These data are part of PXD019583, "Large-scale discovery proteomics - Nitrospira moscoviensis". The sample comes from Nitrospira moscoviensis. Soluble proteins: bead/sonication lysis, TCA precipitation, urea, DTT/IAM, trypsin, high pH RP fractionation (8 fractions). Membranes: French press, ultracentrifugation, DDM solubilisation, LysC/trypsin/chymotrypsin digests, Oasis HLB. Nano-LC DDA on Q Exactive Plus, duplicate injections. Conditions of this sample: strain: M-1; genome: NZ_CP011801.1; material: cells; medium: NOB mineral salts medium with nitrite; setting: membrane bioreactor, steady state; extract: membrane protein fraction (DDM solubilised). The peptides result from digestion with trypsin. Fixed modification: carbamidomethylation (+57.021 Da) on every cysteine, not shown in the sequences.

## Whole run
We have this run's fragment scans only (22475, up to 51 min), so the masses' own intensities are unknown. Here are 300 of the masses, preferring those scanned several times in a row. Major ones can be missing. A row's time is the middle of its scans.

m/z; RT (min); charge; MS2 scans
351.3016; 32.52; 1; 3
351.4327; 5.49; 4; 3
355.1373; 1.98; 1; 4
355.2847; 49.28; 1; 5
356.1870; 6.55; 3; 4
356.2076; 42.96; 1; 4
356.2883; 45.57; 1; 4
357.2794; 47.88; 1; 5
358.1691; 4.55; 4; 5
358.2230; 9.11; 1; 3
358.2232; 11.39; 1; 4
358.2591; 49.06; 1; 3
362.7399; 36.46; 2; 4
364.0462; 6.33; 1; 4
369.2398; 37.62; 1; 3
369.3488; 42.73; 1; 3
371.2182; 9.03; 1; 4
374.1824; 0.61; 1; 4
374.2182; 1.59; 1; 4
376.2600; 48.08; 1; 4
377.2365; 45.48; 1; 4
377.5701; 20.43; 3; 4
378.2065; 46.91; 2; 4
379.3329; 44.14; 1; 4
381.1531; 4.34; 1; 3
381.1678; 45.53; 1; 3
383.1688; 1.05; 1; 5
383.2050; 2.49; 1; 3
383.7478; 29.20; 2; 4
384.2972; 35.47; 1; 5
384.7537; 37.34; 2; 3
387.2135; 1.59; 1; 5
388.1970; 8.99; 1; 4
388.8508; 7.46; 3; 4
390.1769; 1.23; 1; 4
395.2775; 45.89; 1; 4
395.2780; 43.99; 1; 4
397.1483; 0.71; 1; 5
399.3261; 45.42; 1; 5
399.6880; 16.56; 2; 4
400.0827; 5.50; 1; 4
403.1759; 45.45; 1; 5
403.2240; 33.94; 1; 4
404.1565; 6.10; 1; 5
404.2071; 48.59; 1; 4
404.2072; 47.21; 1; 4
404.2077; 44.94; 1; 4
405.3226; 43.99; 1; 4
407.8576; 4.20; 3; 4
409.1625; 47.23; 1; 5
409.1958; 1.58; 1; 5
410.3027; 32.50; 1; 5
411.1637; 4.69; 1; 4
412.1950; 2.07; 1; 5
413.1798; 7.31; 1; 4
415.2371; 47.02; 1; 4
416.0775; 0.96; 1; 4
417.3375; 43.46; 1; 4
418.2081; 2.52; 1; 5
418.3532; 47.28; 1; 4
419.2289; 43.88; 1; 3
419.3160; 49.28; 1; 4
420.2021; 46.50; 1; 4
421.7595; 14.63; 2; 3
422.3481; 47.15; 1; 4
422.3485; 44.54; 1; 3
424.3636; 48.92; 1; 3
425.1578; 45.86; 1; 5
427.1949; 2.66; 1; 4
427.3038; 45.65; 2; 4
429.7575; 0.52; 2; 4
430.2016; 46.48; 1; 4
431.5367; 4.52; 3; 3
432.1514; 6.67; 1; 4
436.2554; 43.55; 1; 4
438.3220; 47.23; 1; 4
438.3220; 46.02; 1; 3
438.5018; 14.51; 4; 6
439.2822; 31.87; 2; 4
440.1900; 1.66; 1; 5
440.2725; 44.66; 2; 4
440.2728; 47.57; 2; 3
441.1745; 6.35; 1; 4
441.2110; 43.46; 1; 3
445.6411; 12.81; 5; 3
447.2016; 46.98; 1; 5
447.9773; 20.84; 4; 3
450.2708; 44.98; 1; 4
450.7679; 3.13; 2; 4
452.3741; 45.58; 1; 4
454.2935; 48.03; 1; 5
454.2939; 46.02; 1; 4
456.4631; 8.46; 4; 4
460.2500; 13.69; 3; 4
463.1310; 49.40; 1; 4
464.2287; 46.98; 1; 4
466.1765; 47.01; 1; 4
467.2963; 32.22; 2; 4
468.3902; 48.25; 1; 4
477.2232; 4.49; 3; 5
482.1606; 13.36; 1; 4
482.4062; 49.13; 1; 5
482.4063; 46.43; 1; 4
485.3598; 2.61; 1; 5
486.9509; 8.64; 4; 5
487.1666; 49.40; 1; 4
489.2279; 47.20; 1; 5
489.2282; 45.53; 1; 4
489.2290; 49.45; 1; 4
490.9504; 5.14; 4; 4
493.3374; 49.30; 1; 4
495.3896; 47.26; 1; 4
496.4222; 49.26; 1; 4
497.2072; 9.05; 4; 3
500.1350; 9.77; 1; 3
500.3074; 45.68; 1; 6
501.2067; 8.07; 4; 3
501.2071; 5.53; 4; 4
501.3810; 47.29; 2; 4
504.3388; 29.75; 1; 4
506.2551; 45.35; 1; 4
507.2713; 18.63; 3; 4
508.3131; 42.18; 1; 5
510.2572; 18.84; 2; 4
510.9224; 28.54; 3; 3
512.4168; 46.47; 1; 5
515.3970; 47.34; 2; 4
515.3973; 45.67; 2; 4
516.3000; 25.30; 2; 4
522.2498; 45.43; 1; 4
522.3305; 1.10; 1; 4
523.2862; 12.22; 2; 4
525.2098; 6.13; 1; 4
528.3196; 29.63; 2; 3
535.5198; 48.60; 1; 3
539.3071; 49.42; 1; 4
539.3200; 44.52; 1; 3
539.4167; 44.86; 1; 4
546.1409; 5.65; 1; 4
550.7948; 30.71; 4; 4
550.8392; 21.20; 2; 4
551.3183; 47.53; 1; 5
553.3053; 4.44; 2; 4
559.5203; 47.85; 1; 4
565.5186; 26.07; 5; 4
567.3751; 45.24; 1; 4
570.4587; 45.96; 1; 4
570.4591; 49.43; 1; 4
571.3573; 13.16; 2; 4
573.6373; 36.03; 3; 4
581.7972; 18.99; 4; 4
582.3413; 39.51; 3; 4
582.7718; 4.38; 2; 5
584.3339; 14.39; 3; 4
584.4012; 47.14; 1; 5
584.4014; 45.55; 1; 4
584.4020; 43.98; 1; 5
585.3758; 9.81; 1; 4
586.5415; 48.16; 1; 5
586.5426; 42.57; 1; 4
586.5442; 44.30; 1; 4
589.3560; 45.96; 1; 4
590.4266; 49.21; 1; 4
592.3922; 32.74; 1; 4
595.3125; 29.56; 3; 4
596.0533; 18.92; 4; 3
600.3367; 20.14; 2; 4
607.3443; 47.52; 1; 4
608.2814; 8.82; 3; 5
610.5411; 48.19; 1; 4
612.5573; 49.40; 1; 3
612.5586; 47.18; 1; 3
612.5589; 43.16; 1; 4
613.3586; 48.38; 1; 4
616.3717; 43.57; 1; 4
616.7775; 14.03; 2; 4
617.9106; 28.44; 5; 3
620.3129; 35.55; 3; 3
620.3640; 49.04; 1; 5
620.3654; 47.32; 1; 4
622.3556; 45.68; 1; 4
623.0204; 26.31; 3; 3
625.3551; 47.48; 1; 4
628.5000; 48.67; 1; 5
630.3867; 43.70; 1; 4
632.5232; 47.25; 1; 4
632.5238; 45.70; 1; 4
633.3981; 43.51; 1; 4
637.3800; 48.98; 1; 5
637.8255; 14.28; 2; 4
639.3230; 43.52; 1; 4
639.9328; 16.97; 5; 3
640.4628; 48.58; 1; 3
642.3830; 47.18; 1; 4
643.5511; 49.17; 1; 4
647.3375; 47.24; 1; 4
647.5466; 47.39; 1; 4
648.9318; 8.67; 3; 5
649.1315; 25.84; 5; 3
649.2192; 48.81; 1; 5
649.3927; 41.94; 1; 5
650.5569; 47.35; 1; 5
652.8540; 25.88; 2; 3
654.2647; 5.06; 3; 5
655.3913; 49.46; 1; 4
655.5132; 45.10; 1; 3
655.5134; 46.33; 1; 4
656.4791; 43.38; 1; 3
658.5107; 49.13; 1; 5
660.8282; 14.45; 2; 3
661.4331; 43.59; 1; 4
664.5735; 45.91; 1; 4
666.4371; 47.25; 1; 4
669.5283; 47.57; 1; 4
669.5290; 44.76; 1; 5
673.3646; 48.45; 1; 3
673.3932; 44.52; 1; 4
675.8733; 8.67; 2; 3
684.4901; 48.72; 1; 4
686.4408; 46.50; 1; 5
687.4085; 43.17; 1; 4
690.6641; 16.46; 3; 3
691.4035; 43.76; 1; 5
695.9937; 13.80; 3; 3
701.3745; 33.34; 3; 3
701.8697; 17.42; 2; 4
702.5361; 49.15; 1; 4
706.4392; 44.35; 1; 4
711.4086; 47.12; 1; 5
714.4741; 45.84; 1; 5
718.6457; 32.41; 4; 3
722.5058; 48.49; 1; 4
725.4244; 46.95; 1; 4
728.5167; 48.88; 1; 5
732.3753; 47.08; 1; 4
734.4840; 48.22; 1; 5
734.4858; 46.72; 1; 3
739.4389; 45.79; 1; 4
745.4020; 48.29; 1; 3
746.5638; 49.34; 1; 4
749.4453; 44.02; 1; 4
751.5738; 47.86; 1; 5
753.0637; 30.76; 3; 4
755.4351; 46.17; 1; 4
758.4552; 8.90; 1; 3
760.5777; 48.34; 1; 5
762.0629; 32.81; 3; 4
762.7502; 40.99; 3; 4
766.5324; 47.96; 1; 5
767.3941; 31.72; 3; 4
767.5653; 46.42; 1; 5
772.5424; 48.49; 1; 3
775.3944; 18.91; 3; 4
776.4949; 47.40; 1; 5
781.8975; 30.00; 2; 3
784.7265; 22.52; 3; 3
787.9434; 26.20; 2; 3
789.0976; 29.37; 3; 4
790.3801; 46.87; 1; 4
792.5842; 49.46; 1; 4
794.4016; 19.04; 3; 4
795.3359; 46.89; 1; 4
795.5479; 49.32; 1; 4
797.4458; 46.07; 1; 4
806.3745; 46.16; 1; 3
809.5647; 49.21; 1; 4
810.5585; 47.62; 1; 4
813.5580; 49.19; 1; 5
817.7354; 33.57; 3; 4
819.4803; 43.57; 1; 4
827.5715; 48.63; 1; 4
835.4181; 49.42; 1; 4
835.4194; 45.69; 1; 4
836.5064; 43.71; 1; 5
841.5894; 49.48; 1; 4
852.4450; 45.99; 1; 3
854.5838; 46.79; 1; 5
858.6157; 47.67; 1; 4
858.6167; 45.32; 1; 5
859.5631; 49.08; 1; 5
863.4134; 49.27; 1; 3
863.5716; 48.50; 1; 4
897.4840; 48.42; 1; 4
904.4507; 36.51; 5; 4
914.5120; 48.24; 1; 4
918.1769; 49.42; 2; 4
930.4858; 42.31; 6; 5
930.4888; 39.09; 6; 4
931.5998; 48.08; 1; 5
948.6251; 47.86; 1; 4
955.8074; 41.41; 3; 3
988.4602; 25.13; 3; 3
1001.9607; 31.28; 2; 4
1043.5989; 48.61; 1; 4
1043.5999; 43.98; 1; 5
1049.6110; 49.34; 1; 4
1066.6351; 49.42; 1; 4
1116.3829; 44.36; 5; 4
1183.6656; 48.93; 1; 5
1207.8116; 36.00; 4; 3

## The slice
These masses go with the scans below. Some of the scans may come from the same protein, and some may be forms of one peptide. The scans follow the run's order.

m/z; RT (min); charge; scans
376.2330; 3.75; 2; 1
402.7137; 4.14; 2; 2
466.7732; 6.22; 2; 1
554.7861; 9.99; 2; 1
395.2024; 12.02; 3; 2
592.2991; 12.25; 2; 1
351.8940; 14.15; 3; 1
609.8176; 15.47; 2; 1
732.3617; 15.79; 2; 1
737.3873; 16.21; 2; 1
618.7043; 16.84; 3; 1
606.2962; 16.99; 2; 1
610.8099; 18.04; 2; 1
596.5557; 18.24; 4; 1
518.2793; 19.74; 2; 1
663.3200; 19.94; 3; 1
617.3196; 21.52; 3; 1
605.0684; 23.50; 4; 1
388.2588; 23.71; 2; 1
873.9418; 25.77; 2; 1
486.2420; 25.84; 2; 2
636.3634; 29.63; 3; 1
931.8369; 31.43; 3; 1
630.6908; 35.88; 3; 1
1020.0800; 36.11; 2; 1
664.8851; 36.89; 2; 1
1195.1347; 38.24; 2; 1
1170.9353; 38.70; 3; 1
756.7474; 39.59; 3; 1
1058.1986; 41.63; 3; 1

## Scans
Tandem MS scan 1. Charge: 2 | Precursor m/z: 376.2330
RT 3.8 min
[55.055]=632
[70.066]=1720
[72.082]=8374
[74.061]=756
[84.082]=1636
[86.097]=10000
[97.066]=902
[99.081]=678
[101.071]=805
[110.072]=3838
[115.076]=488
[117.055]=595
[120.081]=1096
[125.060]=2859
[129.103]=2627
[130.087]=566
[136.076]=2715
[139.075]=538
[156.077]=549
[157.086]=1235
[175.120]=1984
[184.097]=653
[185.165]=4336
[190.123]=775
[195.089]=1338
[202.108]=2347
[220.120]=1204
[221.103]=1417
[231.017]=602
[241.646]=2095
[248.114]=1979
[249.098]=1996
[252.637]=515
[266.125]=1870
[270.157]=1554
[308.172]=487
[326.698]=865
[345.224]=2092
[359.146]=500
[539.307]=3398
Explained peaks:
immonium V 72.08
immonium L/I 86.10
immonium H 110.07
y1 175.12
a2 185.17
int GH 195.09
y4++ 241.65
int GHA 266.13
y5++ 270.16
int LGH 308.17
y6++ 326.70
y3 345.22
y5 539.31
Sequences that fit:
#1 VLGHAVR, 0.99
Source protein: Bifunctional NAD(P)H-hydrate repair enzyme (nnr, A0A0K2GIS6)

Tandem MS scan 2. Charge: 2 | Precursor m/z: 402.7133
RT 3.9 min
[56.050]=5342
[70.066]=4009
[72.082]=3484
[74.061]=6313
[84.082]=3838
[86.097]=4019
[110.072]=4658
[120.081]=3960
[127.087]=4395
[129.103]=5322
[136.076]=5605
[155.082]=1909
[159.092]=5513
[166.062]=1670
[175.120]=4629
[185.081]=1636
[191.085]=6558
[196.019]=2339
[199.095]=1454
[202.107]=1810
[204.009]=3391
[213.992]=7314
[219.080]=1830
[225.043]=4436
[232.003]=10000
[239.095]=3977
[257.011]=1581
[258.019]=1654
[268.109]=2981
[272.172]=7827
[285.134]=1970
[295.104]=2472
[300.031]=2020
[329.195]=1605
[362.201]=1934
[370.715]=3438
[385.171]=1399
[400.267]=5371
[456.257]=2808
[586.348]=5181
Explained peaks:
immonium P 70.07
y1 175.12
a2 191.09
b2 219.08
y2 272.17
y5 586.35
Sequences that fit:
#1 SMSRAPR, 0.25
#2 none of these, 0.75
Source protein: Uncharacterized protein (NITMOv2_3174, A0A0K2GF39), if the peptide is right

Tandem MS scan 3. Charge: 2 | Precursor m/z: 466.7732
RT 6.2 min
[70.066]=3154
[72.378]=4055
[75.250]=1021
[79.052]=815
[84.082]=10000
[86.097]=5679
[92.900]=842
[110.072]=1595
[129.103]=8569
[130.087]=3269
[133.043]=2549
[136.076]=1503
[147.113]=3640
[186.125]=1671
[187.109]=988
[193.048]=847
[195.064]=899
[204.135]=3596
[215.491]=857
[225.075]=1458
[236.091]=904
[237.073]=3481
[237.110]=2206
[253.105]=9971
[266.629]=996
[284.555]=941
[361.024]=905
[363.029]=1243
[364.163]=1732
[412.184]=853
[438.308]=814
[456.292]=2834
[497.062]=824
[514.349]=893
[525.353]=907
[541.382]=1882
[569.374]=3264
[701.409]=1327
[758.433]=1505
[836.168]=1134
Explained peaks:
immonium K-NH3 84.08
immonium L/I 86.10
y1-H2O 129.10
y1-NH3 130.09
immonium C(cam) 133.04
y1 147.11
y2-H2O 186.13
y2-NH3 187.11
y2 204.14
y3 364.16
b4 456.29
a5 541.38
b5 569.37
Sequences that fit:
#1 RVTVLCGK, 0.99
Source protein: Bifunctional NAD(P)H-hydrate repair enzyme (nnr, A0A0K2GIS6)

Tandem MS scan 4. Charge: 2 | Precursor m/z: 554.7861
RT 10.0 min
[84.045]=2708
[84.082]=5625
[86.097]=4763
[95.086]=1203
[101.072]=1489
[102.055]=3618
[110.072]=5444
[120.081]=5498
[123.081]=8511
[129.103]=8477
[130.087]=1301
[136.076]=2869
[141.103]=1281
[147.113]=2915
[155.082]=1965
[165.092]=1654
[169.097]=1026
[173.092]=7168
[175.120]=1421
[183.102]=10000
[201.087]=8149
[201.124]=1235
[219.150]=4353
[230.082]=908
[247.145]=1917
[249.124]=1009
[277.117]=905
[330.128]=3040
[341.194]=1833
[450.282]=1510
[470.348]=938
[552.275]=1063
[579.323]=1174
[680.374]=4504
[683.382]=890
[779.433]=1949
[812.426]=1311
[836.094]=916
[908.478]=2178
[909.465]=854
Explained peaks:
immonium E-H2O 84.05
immonium K-NH3 84.08
immonium E 102.06
immonium F 120.08
y1-H2O 129.10
y1-NH3 130.09
y1 147.11
a2 173.09
b2 201.09
b3 330.13
y3 450.28
y4 579.32
y5 680.37
y6 779.43
y7 908.48
Sequences that fit:
#1 AEEVTEFRK, 0.99
Source protein: Lon protease (lon, A0A0K2GGH6)

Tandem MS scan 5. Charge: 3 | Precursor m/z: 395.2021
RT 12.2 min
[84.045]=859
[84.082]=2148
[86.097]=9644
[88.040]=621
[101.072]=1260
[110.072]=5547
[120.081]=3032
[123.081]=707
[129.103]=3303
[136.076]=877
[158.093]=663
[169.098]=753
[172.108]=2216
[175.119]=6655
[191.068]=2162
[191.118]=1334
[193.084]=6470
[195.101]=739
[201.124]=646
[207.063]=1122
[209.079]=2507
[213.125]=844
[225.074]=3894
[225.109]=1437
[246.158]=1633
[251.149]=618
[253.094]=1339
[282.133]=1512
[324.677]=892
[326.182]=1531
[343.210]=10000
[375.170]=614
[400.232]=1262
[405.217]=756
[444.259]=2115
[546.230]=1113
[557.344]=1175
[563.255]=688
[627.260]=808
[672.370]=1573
Explained peaks:
immonium L/I 86.10
immonium D 88.04
immonium H 110.07
y1-NH3 158.09
int PA 169.10
y3++ 172.11
y1 175.12
y2 246.16
int LH 251.15
int HD 253.09
y3-NH3 326.18
y3 343.21
b3 375.17
y7++ 405.22
y4 444.26
y5 557.34
b5-CH4SO 563.26
b5 627.26
y6 672.37
Sequences that fit:
#1 M(+15.99)NLHDLTPAR, 0.99
Source protein: Large ribosomal subunit protein uL15 (rplO, A0A0K2G9M5)

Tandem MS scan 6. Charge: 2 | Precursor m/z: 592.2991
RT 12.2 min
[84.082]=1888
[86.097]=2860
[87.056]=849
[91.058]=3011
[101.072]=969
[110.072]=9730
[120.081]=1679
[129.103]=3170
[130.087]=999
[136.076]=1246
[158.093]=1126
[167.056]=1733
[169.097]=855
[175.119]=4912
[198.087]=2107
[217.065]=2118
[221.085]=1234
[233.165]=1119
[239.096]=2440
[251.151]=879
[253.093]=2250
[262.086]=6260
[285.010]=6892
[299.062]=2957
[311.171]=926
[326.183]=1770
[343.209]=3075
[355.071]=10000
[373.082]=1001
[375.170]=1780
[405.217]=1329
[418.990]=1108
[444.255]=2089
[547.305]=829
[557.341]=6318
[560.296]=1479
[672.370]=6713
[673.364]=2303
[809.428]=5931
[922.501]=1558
Same neutral mass as scan 5, at another charge and at about the same time. Shared peaks include scan 5's b3, y1, y3, y4, y5, y6 and y7++.
Explained peaks:
immonium L/I 86.10
immonium N 87.06
immonium H 110.07
y1-NH3 158.09
int PA 169.10
y1 175.12
b2-CH4SO 198.09
int LH 251.15
int HD 253.09
b2 262.09
b3-CH4SO 311.17
y3-NH3 326.18
y3 343.21
b3 375.17
y7++ 405.22
y4 444.26
y5 557.34
p-CH4SO++ 560.30
y6 672.37
y7 809.43
Sequences that fit:
#1 M(+15.99)NLHDLTPAR, 0.99
Source protein: Large ribosomal subunit protein uL15 (rplO, A0A0K2G9M5)

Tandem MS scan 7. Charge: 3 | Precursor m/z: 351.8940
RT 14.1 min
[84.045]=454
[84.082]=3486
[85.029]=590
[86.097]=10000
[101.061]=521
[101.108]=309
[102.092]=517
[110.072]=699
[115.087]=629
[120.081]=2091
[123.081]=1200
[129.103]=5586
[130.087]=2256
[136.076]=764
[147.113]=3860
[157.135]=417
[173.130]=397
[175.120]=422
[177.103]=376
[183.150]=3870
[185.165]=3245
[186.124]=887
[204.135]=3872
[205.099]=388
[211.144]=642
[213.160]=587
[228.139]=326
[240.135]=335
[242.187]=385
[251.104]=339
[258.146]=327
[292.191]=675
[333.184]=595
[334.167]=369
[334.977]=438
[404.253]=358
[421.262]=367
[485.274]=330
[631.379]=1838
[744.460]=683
Explained peaks:
immonium E-H2O 84.05
immonium K-NH3 84.08
immonium L/I 86.10
immonium K 101.11
y1-H2O 129.10
y1-NH3 130.09
y1 147.11
int LP-CO 183.15
a2 185.17
int LP 211.14
b2 213.16
int LK 242.19
y2-H2O 258.15
y3 404.25
y8++ 421.26
y6 631.38
y7 744.46
Sequences that fit:
#1 VLPIGGLKEK, 0.99
Source protein: Lon protease (lon, A0A0K2GGH6)

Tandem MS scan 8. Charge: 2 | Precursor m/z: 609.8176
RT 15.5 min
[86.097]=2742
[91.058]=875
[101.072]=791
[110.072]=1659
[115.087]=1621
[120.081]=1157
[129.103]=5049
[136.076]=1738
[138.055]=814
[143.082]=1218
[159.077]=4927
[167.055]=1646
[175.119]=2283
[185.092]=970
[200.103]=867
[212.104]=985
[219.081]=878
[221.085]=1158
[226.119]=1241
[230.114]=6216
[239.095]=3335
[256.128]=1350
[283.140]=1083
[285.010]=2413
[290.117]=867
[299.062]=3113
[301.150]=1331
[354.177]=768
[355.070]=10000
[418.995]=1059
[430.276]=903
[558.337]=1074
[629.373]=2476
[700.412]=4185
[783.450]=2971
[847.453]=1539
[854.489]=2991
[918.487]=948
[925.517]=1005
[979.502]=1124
Explained peaks:
immonium L/I 86.10
immonium Q 101.07
b2 159.08
y1 175.12
int GAA 200.10
b3-H2O 212.10
b3 230.11
b4-H2O 283.14
int AAM(+15.99) 290.12
b4 301.15
b5-H2O 354.18
y4 430.28
y5 558.34
y6 629.37
y7 700.41
y8-CH4SO 783.45
y8 847.45
y9-CH4SO 854.49
y9 918.49
y10-CH4SO 925.52
Sequences that fit:
#1 TGAAAM(+15.99)AAQAALR, 0.99
Source protein: Bifunctional NAD(P)H-hydrate repair enzyme (nnr, A0A0K2GIS6)

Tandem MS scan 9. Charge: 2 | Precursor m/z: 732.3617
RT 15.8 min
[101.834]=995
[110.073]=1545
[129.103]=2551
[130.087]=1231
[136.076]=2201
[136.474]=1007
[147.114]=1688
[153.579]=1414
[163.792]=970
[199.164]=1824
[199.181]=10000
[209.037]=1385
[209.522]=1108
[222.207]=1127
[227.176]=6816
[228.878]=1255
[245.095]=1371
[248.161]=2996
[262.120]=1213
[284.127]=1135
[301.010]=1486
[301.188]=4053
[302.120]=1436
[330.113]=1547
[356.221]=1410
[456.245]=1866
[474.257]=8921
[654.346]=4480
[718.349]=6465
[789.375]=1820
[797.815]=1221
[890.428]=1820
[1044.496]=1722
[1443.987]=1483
Explained peaks:
y1-H2O 129.10
y1-NH3 130.09
y1 147.11
a2 199.18
b2 227.18
int PM(+15.99) 245.10
y2 248.16
b3 356.22
y4-H2O 456.25
y4 474.26
y6-CH4SO 654.35
y6 718.35
y7 789.38
y8 890.43
Sequences that fit:
#1 LLEAM(+15.99)TAPM(+15.99)PETK, 0.99
Source protein: Bifunctional NAD(P)H-hydrate repair enzyme (nnr, A0A0K2GIS6)

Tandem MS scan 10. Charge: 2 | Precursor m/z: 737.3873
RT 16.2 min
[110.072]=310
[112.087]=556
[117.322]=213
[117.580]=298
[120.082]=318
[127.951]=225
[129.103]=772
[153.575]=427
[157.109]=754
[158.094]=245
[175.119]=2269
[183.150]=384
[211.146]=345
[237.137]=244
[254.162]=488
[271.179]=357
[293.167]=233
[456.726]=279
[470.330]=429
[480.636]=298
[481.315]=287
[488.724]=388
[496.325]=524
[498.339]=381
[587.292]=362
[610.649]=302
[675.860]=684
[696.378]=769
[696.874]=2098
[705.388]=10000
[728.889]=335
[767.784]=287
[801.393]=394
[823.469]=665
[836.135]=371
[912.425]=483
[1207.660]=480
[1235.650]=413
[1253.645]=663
Explained peaks:
immonium R-NH3 112.09
immonium F 120.08
y1-H2O 157.11
y1-NH3 158.09
y1 175.12
b2-NH3 237.14
b2 254.16
y2-NH3 271.18
b3-H2O 293.17
y4-NH3 481.32
b9++ 488.72
y4 498.34
b5 587.29
p-CH4SO++ 705.39
b12-CH4SO 1235.65
Sequences that fit:
#1 RPGFEGGQM(+15.99)PLIR, 0.90
Source protein: Large ribosomal subunit protein uL15 (rplO, A0A0K2G9M5)

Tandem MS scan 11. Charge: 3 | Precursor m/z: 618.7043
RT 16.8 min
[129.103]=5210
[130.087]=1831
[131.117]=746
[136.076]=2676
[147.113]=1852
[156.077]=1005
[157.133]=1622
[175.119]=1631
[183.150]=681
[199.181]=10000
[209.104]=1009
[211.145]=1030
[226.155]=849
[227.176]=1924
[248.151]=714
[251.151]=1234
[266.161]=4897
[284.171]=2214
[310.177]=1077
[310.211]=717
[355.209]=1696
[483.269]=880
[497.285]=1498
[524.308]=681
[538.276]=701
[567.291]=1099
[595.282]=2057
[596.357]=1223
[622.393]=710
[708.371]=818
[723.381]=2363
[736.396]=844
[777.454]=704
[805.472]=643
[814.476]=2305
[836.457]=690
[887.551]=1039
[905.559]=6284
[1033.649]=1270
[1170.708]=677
Explained peaks:
y1-H2O 129.10
y1-NH3 130.09
y1 147.11
int PL-CO 183.15
a2 199.18
int AH 209.10
int PL 211.15
int KP 226.16
b2 227.18
int LH 251.15
y2-H2O 266.16
y2 284.17
int PLV 310.21
y3 355.21
y4 483.27
y14+++ 524.31
y5 596.36
int PLVIQA 622.39
b15-NH3++ 777.45
y15-H2O++ 805.47
y15++ 814.48
y8 905.56
y9 1033.65
y10 1170.71
Sequences that fit:
#1 ILGTGELHKPLVIQAHK, 0.99
Source protein: Large ribosomal subunit protein uL15 (rplO, A0A0K2G9M5)

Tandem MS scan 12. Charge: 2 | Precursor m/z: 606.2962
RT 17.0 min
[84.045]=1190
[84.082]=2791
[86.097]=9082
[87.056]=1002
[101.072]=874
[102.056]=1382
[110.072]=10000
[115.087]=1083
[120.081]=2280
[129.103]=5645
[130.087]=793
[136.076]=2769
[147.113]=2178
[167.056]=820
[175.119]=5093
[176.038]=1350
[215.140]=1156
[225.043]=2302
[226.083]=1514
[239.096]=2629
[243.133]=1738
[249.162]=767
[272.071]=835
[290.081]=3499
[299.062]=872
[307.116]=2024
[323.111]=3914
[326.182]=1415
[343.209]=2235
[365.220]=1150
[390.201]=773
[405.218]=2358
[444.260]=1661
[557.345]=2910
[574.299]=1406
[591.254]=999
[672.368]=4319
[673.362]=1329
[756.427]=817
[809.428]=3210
Against scan 5, this peptide measures about 27.99 Da heavier. Recurring here: scan 5's y1, y3, y4, y5, y6 and y7++.
Explained peaks:
immonium L/I 86.10
immonium N 87.06
immonium H 110.07
y1 175.12
b1 176.04
int LT 215.14
b2-CH4SO 226.08
b2-H2O 272.07
b2 290.08
y3-NH3 326.18
y3 343.21
y7++ 405.22
y4 444.26
y5 557.35
p-CH4SO++ 574.30
b5-CH4SO 591.25
y6 672.37
y7 809.43
Sequences that fit:
#1 (+27.99)-M(+15.99)NLHDLTPAR, 0.90
Source protein: Large ribosomal subunit protein uL15 (rplO, A0A0K2G9M5)

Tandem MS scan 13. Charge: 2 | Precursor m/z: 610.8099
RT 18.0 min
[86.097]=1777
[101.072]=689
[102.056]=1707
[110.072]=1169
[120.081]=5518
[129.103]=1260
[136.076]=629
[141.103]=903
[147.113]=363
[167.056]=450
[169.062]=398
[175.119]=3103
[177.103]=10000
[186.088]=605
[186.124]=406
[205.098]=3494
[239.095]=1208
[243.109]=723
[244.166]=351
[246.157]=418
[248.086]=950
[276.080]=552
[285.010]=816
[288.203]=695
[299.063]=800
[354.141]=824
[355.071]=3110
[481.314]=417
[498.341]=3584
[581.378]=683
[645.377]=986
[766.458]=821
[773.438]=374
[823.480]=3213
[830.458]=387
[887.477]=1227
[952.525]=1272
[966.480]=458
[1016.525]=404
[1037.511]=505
Explained peaks:
immonium L/I 86.10
immonium Q 101.07
immonium E 102.06
immonium F 120.08
y1 175.12
a2 177.10
int GQ 186.09
b2 205.10
int GGQ 243.11
y2 288.20
y4-NH3 481.31
y4 498.34
y5-CH4SO 581.38
y5 645.38
y7-CH4SO 766.46
y6 773.44
y8-CH4SO 823.48
y7 830.46
y8 887.48
y9-CH4SO 952.53
y9 1016.53
Sequences that fit:
#1 GFEGGQM(+15.99)PLIR, 0.99
Source protein: Large ribosomal subunit protein uL15 (rplO, A0A0K2G9M5)

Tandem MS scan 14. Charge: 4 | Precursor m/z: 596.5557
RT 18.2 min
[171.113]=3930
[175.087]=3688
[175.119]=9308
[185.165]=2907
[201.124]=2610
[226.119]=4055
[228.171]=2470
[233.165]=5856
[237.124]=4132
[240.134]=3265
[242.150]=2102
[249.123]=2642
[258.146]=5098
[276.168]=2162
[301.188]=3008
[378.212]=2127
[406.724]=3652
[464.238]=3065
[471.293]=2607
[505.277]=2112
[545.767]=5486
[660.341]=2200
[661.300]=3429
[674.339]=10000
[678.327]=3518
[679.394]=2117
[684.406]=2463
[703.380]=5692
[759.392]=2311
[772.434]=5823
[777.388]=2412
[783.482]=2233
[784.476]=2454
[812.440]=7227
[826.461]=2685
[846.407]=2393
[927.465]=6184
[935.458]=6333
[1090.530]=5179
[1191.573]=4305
Explained peaks: nothing assigned
Sequences that fit: unassigned

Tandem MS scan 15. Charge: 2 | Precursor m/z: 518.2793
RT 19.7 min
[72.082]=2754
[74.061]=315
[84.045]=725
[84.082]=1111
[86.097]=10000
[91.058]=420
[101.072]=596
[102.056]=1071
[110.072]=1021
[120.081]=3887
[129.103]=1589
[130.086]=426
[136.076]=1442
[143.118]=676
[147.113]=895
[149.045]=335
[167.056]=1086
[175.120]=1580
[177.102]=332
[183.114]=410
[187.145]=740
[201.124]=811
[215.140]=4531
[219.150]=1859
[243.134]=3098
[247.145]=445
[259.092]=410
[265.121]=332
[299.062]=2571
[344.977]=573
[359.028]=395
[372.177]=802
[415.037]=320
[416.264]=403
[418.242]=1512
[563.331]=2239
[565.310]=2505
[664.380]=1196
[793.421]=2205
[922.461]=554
Explained peaks:
immonium V 72.08
immonium E-H2O 84.05
immonium L/I 86.10
immonium E 102.06
immonium F 120.08
y1 175.12
a2 215.14
int VF-CO 219.15
b2 243.13
int VF 247.15
int EE 259.09
b3 372.18
y4 418.24
y5 565.31
y6 664.38
y7 793.42
y8 922.46
Sequences that fit:
#1 LEEVFGSVR, 0.99
Source protein: Bifunctional NAD(P)H-hydrate repair enzyme (nnr, A0A0K2GIS6)

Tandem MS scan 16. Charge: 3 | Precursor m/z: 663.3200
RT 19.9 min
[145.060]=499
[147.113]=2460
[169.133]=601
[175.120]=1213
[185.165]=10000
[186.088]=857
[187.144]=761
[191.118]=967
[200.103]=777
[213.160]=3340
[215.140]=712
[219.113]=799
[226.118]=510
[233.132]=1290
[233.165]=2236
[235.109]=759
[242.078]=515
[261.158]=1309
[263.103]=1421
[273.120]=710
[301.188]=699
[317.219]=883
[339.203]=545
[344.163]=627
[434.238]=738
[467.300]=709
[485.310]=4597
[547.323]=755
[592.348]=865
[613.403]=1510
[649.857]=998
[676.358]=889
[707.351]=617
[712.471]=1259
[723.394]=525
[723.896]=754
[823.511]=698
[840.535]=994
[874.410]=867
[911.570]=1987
Explained peaks: nothing assigned
Sequences that fit: not identified

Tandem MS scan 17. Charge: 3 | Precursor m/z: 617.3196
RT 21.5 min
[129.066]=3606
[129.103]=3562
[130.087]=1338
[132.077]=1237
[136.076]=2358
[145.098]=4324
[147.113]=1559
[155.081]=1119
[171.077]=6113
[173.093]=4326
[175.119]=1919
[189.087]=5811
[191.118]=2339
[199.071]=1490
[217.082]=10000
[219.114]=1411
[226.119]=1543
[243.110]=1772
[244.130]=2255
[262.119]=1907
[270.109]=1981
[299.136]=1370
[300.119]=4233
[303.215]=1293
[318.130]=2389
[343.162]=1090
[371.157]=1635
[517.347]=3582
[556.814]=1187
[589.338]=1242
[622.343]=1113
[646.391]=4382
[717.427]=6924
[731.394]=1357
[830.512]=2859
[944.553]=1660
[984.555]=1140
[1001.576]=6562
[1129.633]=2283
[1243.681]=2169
Explained peaks:
y1-H2O 129.10
y1-NH3 130.09
int TA-CO 145.10
y1 147.11
int TA-H2O 155.08
int TA 173.09
a2 189.09
int AF-CO 191.12
b2-H2O 199.07
b2 217.08
int AF 219.11
int TAA-H2O 226.12
int NQ 243.11
int TAA 244.13
int FN 262.12
b3-H2O 300.12
y2 303.22
b3 318.13
b4-H2O 371.16
y4 517.35
y11++ 622.34
y5 646.39
y6 717.43
y13++ 731.39
y7 830.51
y8 944.55
y9-NH3 984.56
y9 1001.58
y10 1129.63
y11 1243.68
Sequences that fit:
#1 TDTAAFNQGNLAETLRK, 0.99
Source protein: Uncharacterized protein (NITMOv2_3174, A0A0K2GF39)

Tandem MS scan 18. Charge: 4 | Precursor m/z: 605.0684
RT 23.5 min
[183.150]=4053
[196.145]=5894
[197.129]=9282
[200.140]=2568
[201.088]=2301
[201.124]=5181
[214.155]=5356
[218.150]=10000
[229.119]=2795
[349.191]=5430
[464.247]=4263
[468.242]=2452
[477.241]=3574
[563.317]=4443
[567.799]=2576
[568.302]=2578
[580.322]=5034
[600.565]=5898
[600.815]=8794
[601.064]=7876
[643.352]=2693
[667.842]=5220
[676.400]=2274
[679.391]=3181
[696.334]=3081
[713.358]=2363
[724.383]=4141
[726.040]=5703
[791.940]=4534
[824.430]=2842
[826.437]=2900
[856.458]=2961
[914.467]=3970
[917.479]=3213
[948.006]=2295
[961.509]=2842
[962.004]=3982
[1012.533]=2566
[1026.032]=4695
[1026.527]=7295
Explained peaks: nothing assigned
Sequences that fit: unknown

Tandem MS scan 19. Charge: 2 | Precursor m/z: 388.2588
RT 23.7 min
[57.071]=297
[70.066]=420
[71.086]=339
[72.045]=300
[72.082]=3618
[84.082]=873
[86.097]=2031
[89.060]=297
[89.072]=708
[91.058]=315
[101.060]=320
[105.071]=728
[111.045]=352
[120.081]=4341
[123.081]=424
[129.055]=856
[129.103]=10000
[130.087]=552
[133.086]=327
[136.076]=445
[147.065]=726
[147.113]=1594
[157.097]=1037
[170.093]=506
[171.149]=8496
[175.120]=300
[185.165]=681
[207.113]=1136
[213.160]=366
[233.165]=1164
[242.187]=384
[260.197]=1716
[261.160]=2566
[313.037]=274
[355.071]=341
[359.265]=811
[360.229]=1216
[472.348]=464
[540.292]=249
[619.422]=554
Explained peaks:
immonium V 72.08
immonium K-NH3 84.08
immonium L/I 86.10
immonium F 120.08
a2 129.10
y1-NH3 130.09
y1 147.11
b2 157.10
int LV-CO 185.17
int LV 213.16
int FL-CO 233.17
y2-H2O 242.19
y2 260.20
int FL 261.16
y3 359.27
int VFL 360.23
y4 472.35
y5 619.42
Sequences that fit:
#1 GVFLVLK, 0.99
Source protein: Bifunctional NAD(P)H-hydrate repair enzyme (nnr, A0A0K2GIS6)

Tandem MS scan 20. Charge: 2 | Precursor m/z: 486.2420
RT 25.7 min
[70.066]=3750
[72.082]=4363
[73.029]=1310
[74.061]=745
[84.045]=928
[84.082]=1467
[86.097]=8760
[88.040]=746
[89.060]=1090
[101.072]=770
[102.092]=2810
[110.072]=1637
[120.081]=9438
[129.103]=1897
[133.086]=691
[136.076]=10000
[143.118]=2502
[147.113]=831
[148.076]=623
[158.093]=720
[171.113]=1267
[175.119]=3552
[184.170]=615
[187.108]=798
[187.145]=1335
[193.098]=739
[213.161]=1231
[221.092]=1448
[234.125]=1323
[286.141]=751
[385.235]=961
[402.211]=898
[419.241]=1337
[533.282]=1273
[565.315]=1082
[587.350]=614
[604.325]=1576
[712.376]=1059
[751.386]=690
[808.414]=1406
Explained peaks:
immonium P 70.07
immonium F 120.08
immonium Y 136.08
y1-NH3 158.09
y1 175.12
a2 193.10
b2 221.09
y3-NH3 402.21
y3 419.24
y4 533.28
y5 604.33
y6 751.39
y7 808.41
Sequences that fit:
#1 YGFANPFR, 0.99
Source protein: Large ribosomal subunit protein uL15 (rplO, A0A0K2G9M5)

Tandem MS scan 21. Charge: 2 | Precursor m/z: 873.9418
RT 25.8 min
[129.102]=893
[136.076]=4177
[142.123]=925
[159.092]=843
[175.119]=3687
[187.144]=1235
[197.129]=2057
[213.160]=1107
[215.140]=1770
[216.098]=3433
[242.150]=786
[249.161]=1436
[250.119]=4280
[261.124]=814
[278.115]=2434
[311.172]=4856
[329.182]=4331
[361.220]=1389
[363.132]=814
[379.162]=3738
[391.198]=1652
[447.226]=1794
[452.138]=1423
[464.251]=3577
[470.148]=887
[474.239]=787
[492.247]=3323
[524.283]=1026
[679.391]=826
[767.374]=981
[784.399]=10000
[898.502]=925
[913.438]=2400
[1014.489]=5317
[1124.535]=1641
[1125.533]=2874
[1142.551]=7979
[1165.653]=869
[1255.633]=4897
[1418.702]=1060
Explained peaks:
immonium Y 136.08
y1 175.12
a2 187.14
b2-H2O 197.13
b2 215.14
int TN 216.10
int IQ 242.15
int NY-CO 250.12
int PY 261.12
int NY 278.12
b3-H2O 311.17
b3 329.18
y3 361.22
int TNY 379.16
int NYI 391.20
a4 464.25
b4-H2O 474.24
b4 492.25
y4 524.28
y6-NH3 767.37
y6 784.40
y7 913.44
y8 1014.49
y9-H2O 1124.54
y9 1142.55
y10 1255.63
y11 1418.70
Sequences that fit:
#1 ITNYIQTEPYYSVR, 0.99
Source protein: Lon protease (lon, A0A0K2GGH6)

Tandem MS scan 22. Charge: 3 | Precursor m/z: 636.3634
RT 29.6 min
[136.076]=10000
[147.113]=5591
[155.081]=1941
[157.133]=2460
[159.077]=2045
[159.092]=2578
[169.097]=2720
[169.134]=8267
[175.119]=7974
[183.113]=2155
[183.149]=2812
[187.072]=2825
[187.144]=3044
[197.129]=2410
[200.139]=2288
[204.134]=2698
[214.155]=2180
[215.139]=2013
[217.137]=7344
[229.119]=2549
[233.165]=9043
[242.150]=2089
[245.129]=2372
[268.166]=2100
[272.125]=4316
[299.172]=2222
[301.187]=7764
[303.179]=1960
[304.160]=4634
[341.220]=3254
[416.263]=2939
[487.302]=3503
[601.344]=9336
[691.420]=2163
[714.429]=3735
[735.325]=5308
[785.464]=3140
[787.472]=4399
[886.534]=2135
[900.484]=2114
Explained peaks:
y1 175.12
a2 214.16
b2 242.15
int PAV 268.17
int ALN 299.17
y3 303.18
y4 416.26
y5 487.30
y6 601.34
b7-NH3 691.42
y7 714.43
y8 785.46
y9 900.48
Sequences that fit:
#1 QLAKPAVLDADALNALAGR, 0.99
Source protein: Bifunctional NAD(P)H-hydrate repair enzyme (nnr, A0A0K2GIS6)

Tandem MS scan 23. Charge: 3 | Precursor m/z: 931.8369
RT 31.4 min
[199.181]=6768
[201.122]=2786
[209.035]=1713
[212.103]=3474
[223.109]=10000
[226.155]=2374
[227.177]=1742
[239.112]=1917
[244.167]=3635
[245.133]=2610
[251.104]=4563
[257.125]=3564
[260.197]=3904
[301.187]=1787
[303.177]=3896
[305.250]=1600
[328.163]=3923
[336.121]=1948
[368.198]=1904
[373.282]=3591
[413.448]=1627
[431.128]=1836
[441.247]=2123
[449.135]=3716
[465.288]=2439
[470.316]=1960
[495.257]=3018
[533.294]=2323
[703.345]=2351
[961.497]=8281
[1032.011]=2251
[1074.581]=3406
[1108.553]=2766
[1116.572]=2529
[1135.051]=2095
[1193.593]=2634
Explained peaks: nothing assigned
Sequences that fit: no reliable match

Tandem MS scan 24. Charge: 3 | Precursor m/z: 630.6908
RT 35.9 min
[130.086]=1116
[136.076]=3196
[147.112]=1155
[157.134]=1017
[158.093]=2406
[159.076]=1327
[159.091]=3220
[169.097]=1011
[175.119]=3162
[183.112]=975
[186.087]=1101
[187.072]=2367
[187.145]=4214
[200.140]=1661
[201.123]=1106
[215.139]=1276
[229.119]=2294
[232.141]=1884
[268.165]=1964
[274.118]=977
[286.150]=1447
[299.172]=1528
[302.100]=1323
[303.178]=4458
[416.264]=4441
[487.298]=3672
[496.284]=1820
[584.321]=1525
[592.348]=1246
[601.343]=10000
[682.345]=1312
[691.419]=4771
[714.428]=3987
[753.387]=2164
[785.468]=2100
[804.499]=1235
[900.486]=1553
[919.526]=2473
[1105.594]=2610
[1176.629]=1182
Against scan 22, the neutral mass is about 17.02 Da lighter. Recurring here: scan 22's y1, y3, y4, y5, y6, y7, y8 and y9.
Explained peaks:
y1-NH3 158.09
int DA-CO 159.08
int PA 169.10
y1 175.12
int NA 186.09
int DA 187.07
int AK 200.14
int LD-CO 201.12
int LD 229.12
y2 232.14
a3 268.17
y3-NH3 286.15
int ALN 299.17
int DAD 302.10
y3 303.18
y4 416.26
y5 487.30
y6-NH3 584.32
b6 592.35
y6 601.34
b7 691.42
y7 714.43
y8 785.47
b8 804.50
y9 900.49
b9 919.53
b11 1105.59
b12 1176.63
Sequences that fit:
#1 (-17.03)-QLAKPAVLDADALNALAGR, 0.99
Source protein: Bifunctional NAD(P)H-hydrate repair enzyme (nnr, A0A0K2GIS6)

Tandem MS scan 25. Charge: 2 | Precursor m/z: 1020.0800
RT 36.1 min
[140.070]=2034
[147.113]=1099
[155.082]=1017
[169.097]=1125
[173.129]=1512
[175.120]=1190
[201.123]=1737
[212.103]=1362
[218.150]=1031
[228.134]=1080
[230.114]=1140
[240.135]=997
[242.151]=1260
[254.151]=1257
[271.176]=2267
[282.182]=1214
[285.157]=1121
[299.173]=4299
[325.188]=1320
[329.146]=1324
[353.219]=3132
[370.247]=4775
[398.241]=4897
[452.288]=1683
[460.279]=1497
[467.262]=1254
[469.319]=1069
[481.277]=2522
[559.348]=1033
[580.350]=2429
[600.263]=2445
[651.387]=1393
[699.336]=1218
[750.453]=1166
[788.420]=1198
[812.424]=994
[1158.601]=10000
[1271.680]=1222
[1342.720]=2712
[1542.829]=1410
Explained peaks:
y1 147.11
y2-NH3 201.12
y2 218.15
b3 228.13
int AGL 242.15
int AIP 282.18
b4 285.16
int GAGL 299.17
int VND 329.15
a5 370.25
b5 398.24
y4 460.28
y5 559.35
b7-H2O 580.35
int PSSVND 600.26
b9-H2O 750.45
y7 788.42
y11 1158.60
y12 1271.68
y13 1342.72
y15 1542.83
Sequences that fit:
#1 VGAGLVTVAIPSSVNDVLEAK, 0.99
Source protein: Bifunctional NAD(P)H-hydrate repair enzyme (nnr, A0A0K2GIS6)

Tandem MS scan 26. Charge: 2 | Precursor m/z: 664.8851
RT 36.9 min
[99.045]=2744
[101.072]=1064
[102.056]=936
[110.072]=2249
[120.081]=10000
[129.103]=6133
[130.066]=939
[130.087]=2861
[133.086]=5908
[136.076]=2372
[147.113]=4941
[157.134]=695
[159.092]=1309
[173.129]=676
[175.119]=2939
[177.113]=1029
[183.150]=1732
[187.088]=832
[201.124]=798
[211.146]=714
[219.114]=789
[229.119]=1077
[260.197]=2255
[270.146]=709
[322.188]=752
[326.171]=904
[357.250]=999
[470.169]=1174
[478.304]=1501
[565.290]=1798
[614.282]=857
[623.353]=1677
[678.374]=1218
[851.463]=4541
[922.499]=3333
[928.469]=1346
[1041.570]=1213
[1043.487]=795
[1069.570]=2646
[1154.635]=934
Explained peaks:
immonium Q 101.07
immonium E 102.06
immonium F 120.08
y1-H2O 129.10
y1-NH3 130.09
y1 147.11
int LD-CO 201.12
int AF 219.11
int LD 229.12
y2 260.20
y4 478.30
b5 623.35
b7 851.46
b8 922.50
a9 1041.57
b9 1069.57
Sequences that fit:
#1 (-17.03)-QRELILDAFLK, 0.99
Source protein: Ferric uptake regulation protein (fur, A0A0K2G8T7)

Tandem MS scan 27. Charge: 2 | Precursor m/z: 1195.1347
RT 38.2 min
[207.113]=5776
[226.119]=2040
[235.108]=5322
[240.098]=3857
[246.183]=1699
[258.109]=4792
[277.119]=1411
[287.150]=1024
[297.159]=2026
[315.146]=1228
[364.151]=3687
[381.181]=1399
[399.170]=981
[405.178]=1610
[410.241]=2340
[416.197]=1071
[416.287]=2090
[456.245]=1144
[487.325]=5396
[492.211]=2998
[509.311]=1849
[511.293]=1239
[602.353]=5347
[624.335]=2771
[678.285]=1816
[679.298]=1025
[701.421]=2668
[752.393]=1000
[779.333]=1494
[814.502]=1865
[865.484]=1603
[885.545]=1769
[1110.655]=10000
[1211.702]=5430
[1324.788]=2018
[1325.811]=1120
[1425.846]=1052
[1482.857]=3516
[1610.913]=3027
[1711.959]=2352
Explained peaks:
a2 207.11
int PQ 226.12
b2 235.11
int EQ-H2O 240.10
y2 246.18
int EQ 258.11
int FE 277.12
int QW-CO 287.15
int PQA 297.16
int QW 315.15
b3 364.15
int FEQ 405.18
int PQAL 410.24
int QWT 416.20
y4 416.29
y5 487.33
b4 492.21
int PQALV 509.31
y6 602.35
int PQALVD 624.34
b5 678.29
y7 701.42
b6 779.33
y8 814.50
y9 885.55
y11 1110.66
y12 1211.70
y13 1324.79
y14 1425.85
y15 1482.86
y17 1610.91
y18 1711.96
Sequences that fit:
#1 SFEQWTGAGTITPQALVDAGLVK, 0.90
Source protein: Large ribosomal subunit protein uL15 (rplO, A0A0K2G9M5)

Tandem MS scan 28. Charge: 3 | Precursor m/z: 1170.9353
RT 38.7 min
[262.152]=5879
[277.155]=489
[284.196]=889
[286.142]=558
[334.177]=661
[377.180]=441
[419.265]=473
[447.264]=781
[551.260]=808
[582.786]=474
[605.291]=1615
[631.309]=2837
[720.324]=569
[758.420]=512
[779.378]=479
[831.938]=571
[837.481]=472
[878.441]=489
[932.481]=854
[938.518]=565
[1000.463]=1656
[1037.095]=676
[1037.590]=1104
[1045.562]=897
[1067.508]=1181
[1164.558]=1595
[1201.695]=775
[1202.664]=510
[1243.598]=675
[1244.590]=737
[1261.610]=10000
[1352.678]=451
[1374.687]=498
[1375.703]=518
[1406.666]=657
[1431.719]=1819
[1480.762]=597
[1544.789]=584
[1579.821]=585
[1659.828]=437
Explained peaks:
y2 262.15
int LY 277.16
b3 284.20
int GID 286.14
int GLY 334.18
y3 377.18
a4 419.27
b4 447.26
y10++ 582.79
y5 605.29
y11++ 631.31
y6 720.32
b16-H2O++ 831.94
y9 1067.51
y10 1164.56
y11-H2O 1243.60
y11-NH3 1244.59
y11 1261.61
y12 1374.69
y13 1431.72
b14 1480.76
y14 1544.79
b15 1579.82
y15 1659.83
Sequences that fit:
#1 LGLYLNQGIDHAGQVTVADIGIPPSFIDEVDSR via the M+1 peak, 0.98
Source protein: Bifunctional NAD(P)H-hydrate repair enzyme (nnr, A0A0K2GIS6)

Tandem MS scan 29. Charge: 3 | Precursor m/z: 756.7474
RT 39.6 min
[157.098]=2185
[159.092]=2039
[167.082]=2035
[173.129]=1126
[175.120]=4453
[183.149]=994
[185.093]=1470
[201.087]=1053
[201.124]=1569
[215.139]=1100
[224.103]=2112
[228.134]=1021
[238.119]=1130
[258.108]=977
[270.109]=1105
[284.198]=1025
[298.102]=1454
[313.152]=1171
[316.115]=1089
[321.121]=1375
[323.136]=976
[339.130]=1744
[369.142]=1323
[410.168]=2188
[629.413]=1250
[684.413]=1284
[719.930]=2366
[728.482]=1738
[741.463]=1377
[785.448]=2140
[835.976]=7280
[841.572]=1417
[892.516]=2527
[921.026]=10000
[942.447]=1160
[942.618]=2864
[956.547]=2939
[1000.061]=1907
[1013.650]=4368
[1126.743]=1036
Explained peaks:
int PS-CO 157.10
int PS-H2O 167.08
y1 175.12
int PS 185.09
int IT 215.14
b3 270.11
int GPSA 313.15
b4-H2O 339.13
b5-H2O 410.17
y14++ 684.41
y15++ 719.93
y16++ 785.45
y17++ 835.98
y18++ 892.52
y19++ 921.03
y20++ 956.55
y21++ 1000.06
Sequences that fit:
#1 DGPSAGITMATAIASALAGIPARR, 0.90
Source protein: Lon protease (lon, A0A0K2GGH6)

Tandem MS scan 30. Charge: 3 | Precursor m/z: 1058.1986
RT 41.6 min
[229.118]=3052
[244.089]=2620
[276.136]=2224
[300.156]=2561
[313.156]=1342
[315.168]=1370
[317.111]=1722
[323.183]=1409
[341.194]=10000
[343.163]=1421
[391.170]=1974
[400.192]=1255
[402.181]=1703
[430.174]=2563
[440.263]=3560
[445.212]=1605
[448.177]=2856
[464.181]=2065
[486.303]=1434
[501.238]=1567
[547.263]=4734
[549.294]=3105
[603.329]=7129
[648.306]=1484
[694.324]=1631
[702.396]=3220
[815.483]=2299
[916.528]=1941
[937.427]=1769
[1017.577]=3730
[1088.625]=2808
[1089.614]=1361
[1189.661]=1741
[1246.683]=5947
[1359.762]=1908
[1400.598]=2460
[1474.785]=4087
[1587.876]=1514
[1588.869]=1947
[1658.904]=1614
Explained peaks: nothing assigned
Sequences that fit: unknown

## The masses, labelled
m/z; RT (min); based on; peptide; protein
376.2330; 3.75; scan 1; VLGHAVR; nnr
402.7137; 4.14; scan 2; SMSRAPR (only a guess); Uncharacterized protein (A0A0K2GF39), if the peptide is right
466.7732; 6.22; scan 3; RVTVLCGK; nnr
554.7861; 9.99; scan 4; AEEVTEFRK; lon
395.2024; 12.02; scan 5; M(+15.99)NLHDLTPAR; rplO
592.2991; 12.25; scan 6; M(+15.99)NLHDLTPAR; rplO
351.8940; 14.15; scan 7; VLPIGGLKEK; lon
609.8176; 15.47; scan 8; TGAAAM(+15.99)AAQAALR; nnr
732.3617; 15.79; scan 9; LLEAM(+15.99)TAPM(+15.99)PETK; nnr
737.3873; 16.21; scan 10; RPGFEGGQM(+15.99)PLIR; rplO
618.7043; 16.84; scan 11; ILGTGELHKPLVIQAHK; rplO
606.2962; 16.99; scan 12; (+27.99)-M(+15.99)NLHDLTPAR; rplO
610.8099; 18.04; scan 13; GFEGGQM(+15.99)PLIR; rplO
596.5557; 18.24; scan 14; unknown; -
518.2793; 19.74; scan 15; LEEVFGSVR; nnr
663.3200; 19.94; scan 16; unknown; -
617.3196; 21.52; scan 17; TDTAAFNQGNLAETLRK; Uncharacterized protein (A0A0K2GF39)
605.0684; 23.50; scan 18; unknown; -
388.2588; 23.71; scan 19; GVFLVLK; nnr
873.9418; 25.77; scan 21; ITNYIQTEPYYSVR; lon
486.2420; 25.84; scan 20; YGFANPFR; rplO
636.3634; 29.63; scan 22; QLAKPAVLDADALNALAGR; nnr
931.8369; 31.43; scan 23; unknown; -
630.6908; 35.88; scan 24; (-17.03)-QLAKPAVLDADALNALAGR; nnr
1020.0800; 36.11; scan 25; VGAGLVTVAIPSSVNDVLEAK; nnr
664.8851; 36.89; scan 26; (-17.03)-QRELILDAFLK; fur
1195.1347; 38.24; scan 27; SFEQWTGAGTITPQALVDAGLVK; rplO
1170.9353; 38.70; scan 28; LGLYLNQGIDHAGQVTVADIGIPPSFIDEVDSR via the M+1 peak; nnr
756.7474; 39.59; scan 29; DGPSAGITMATAIASALAGIPARR; lon
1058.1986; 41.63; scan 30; unknown; -

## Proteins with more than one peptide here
- Scans 1, 3, 8, 9, 15, 19, 22, 24, 25 and 28: 9 peptides of Bifunctional NAD(P)H-hydrate repair enzyme (nnr, A0A0K2GIS6). These scans cover residues 40-48, 51-58, 176-182, 194-226, 264-310, 354-372 and 420-426 of its 518 residues.
- Scans 4, 7, 21 and 29: 4 peptides of Lon protease (lon, A0A0K2GGH6). These scans cover residues 110-123, 260-268, 688-711 and 725-734 of its 835 residues.
- Scans 5, 6, 10, 11, 12, 13, 20 and 27: 6 peptides of Large ribosomal subunit protein uL15 (rplO, A0A0K2G9M5). These scans cover residues 1-10, 47-59, 64-71, 81-103 and 111-127 of its 149 residues.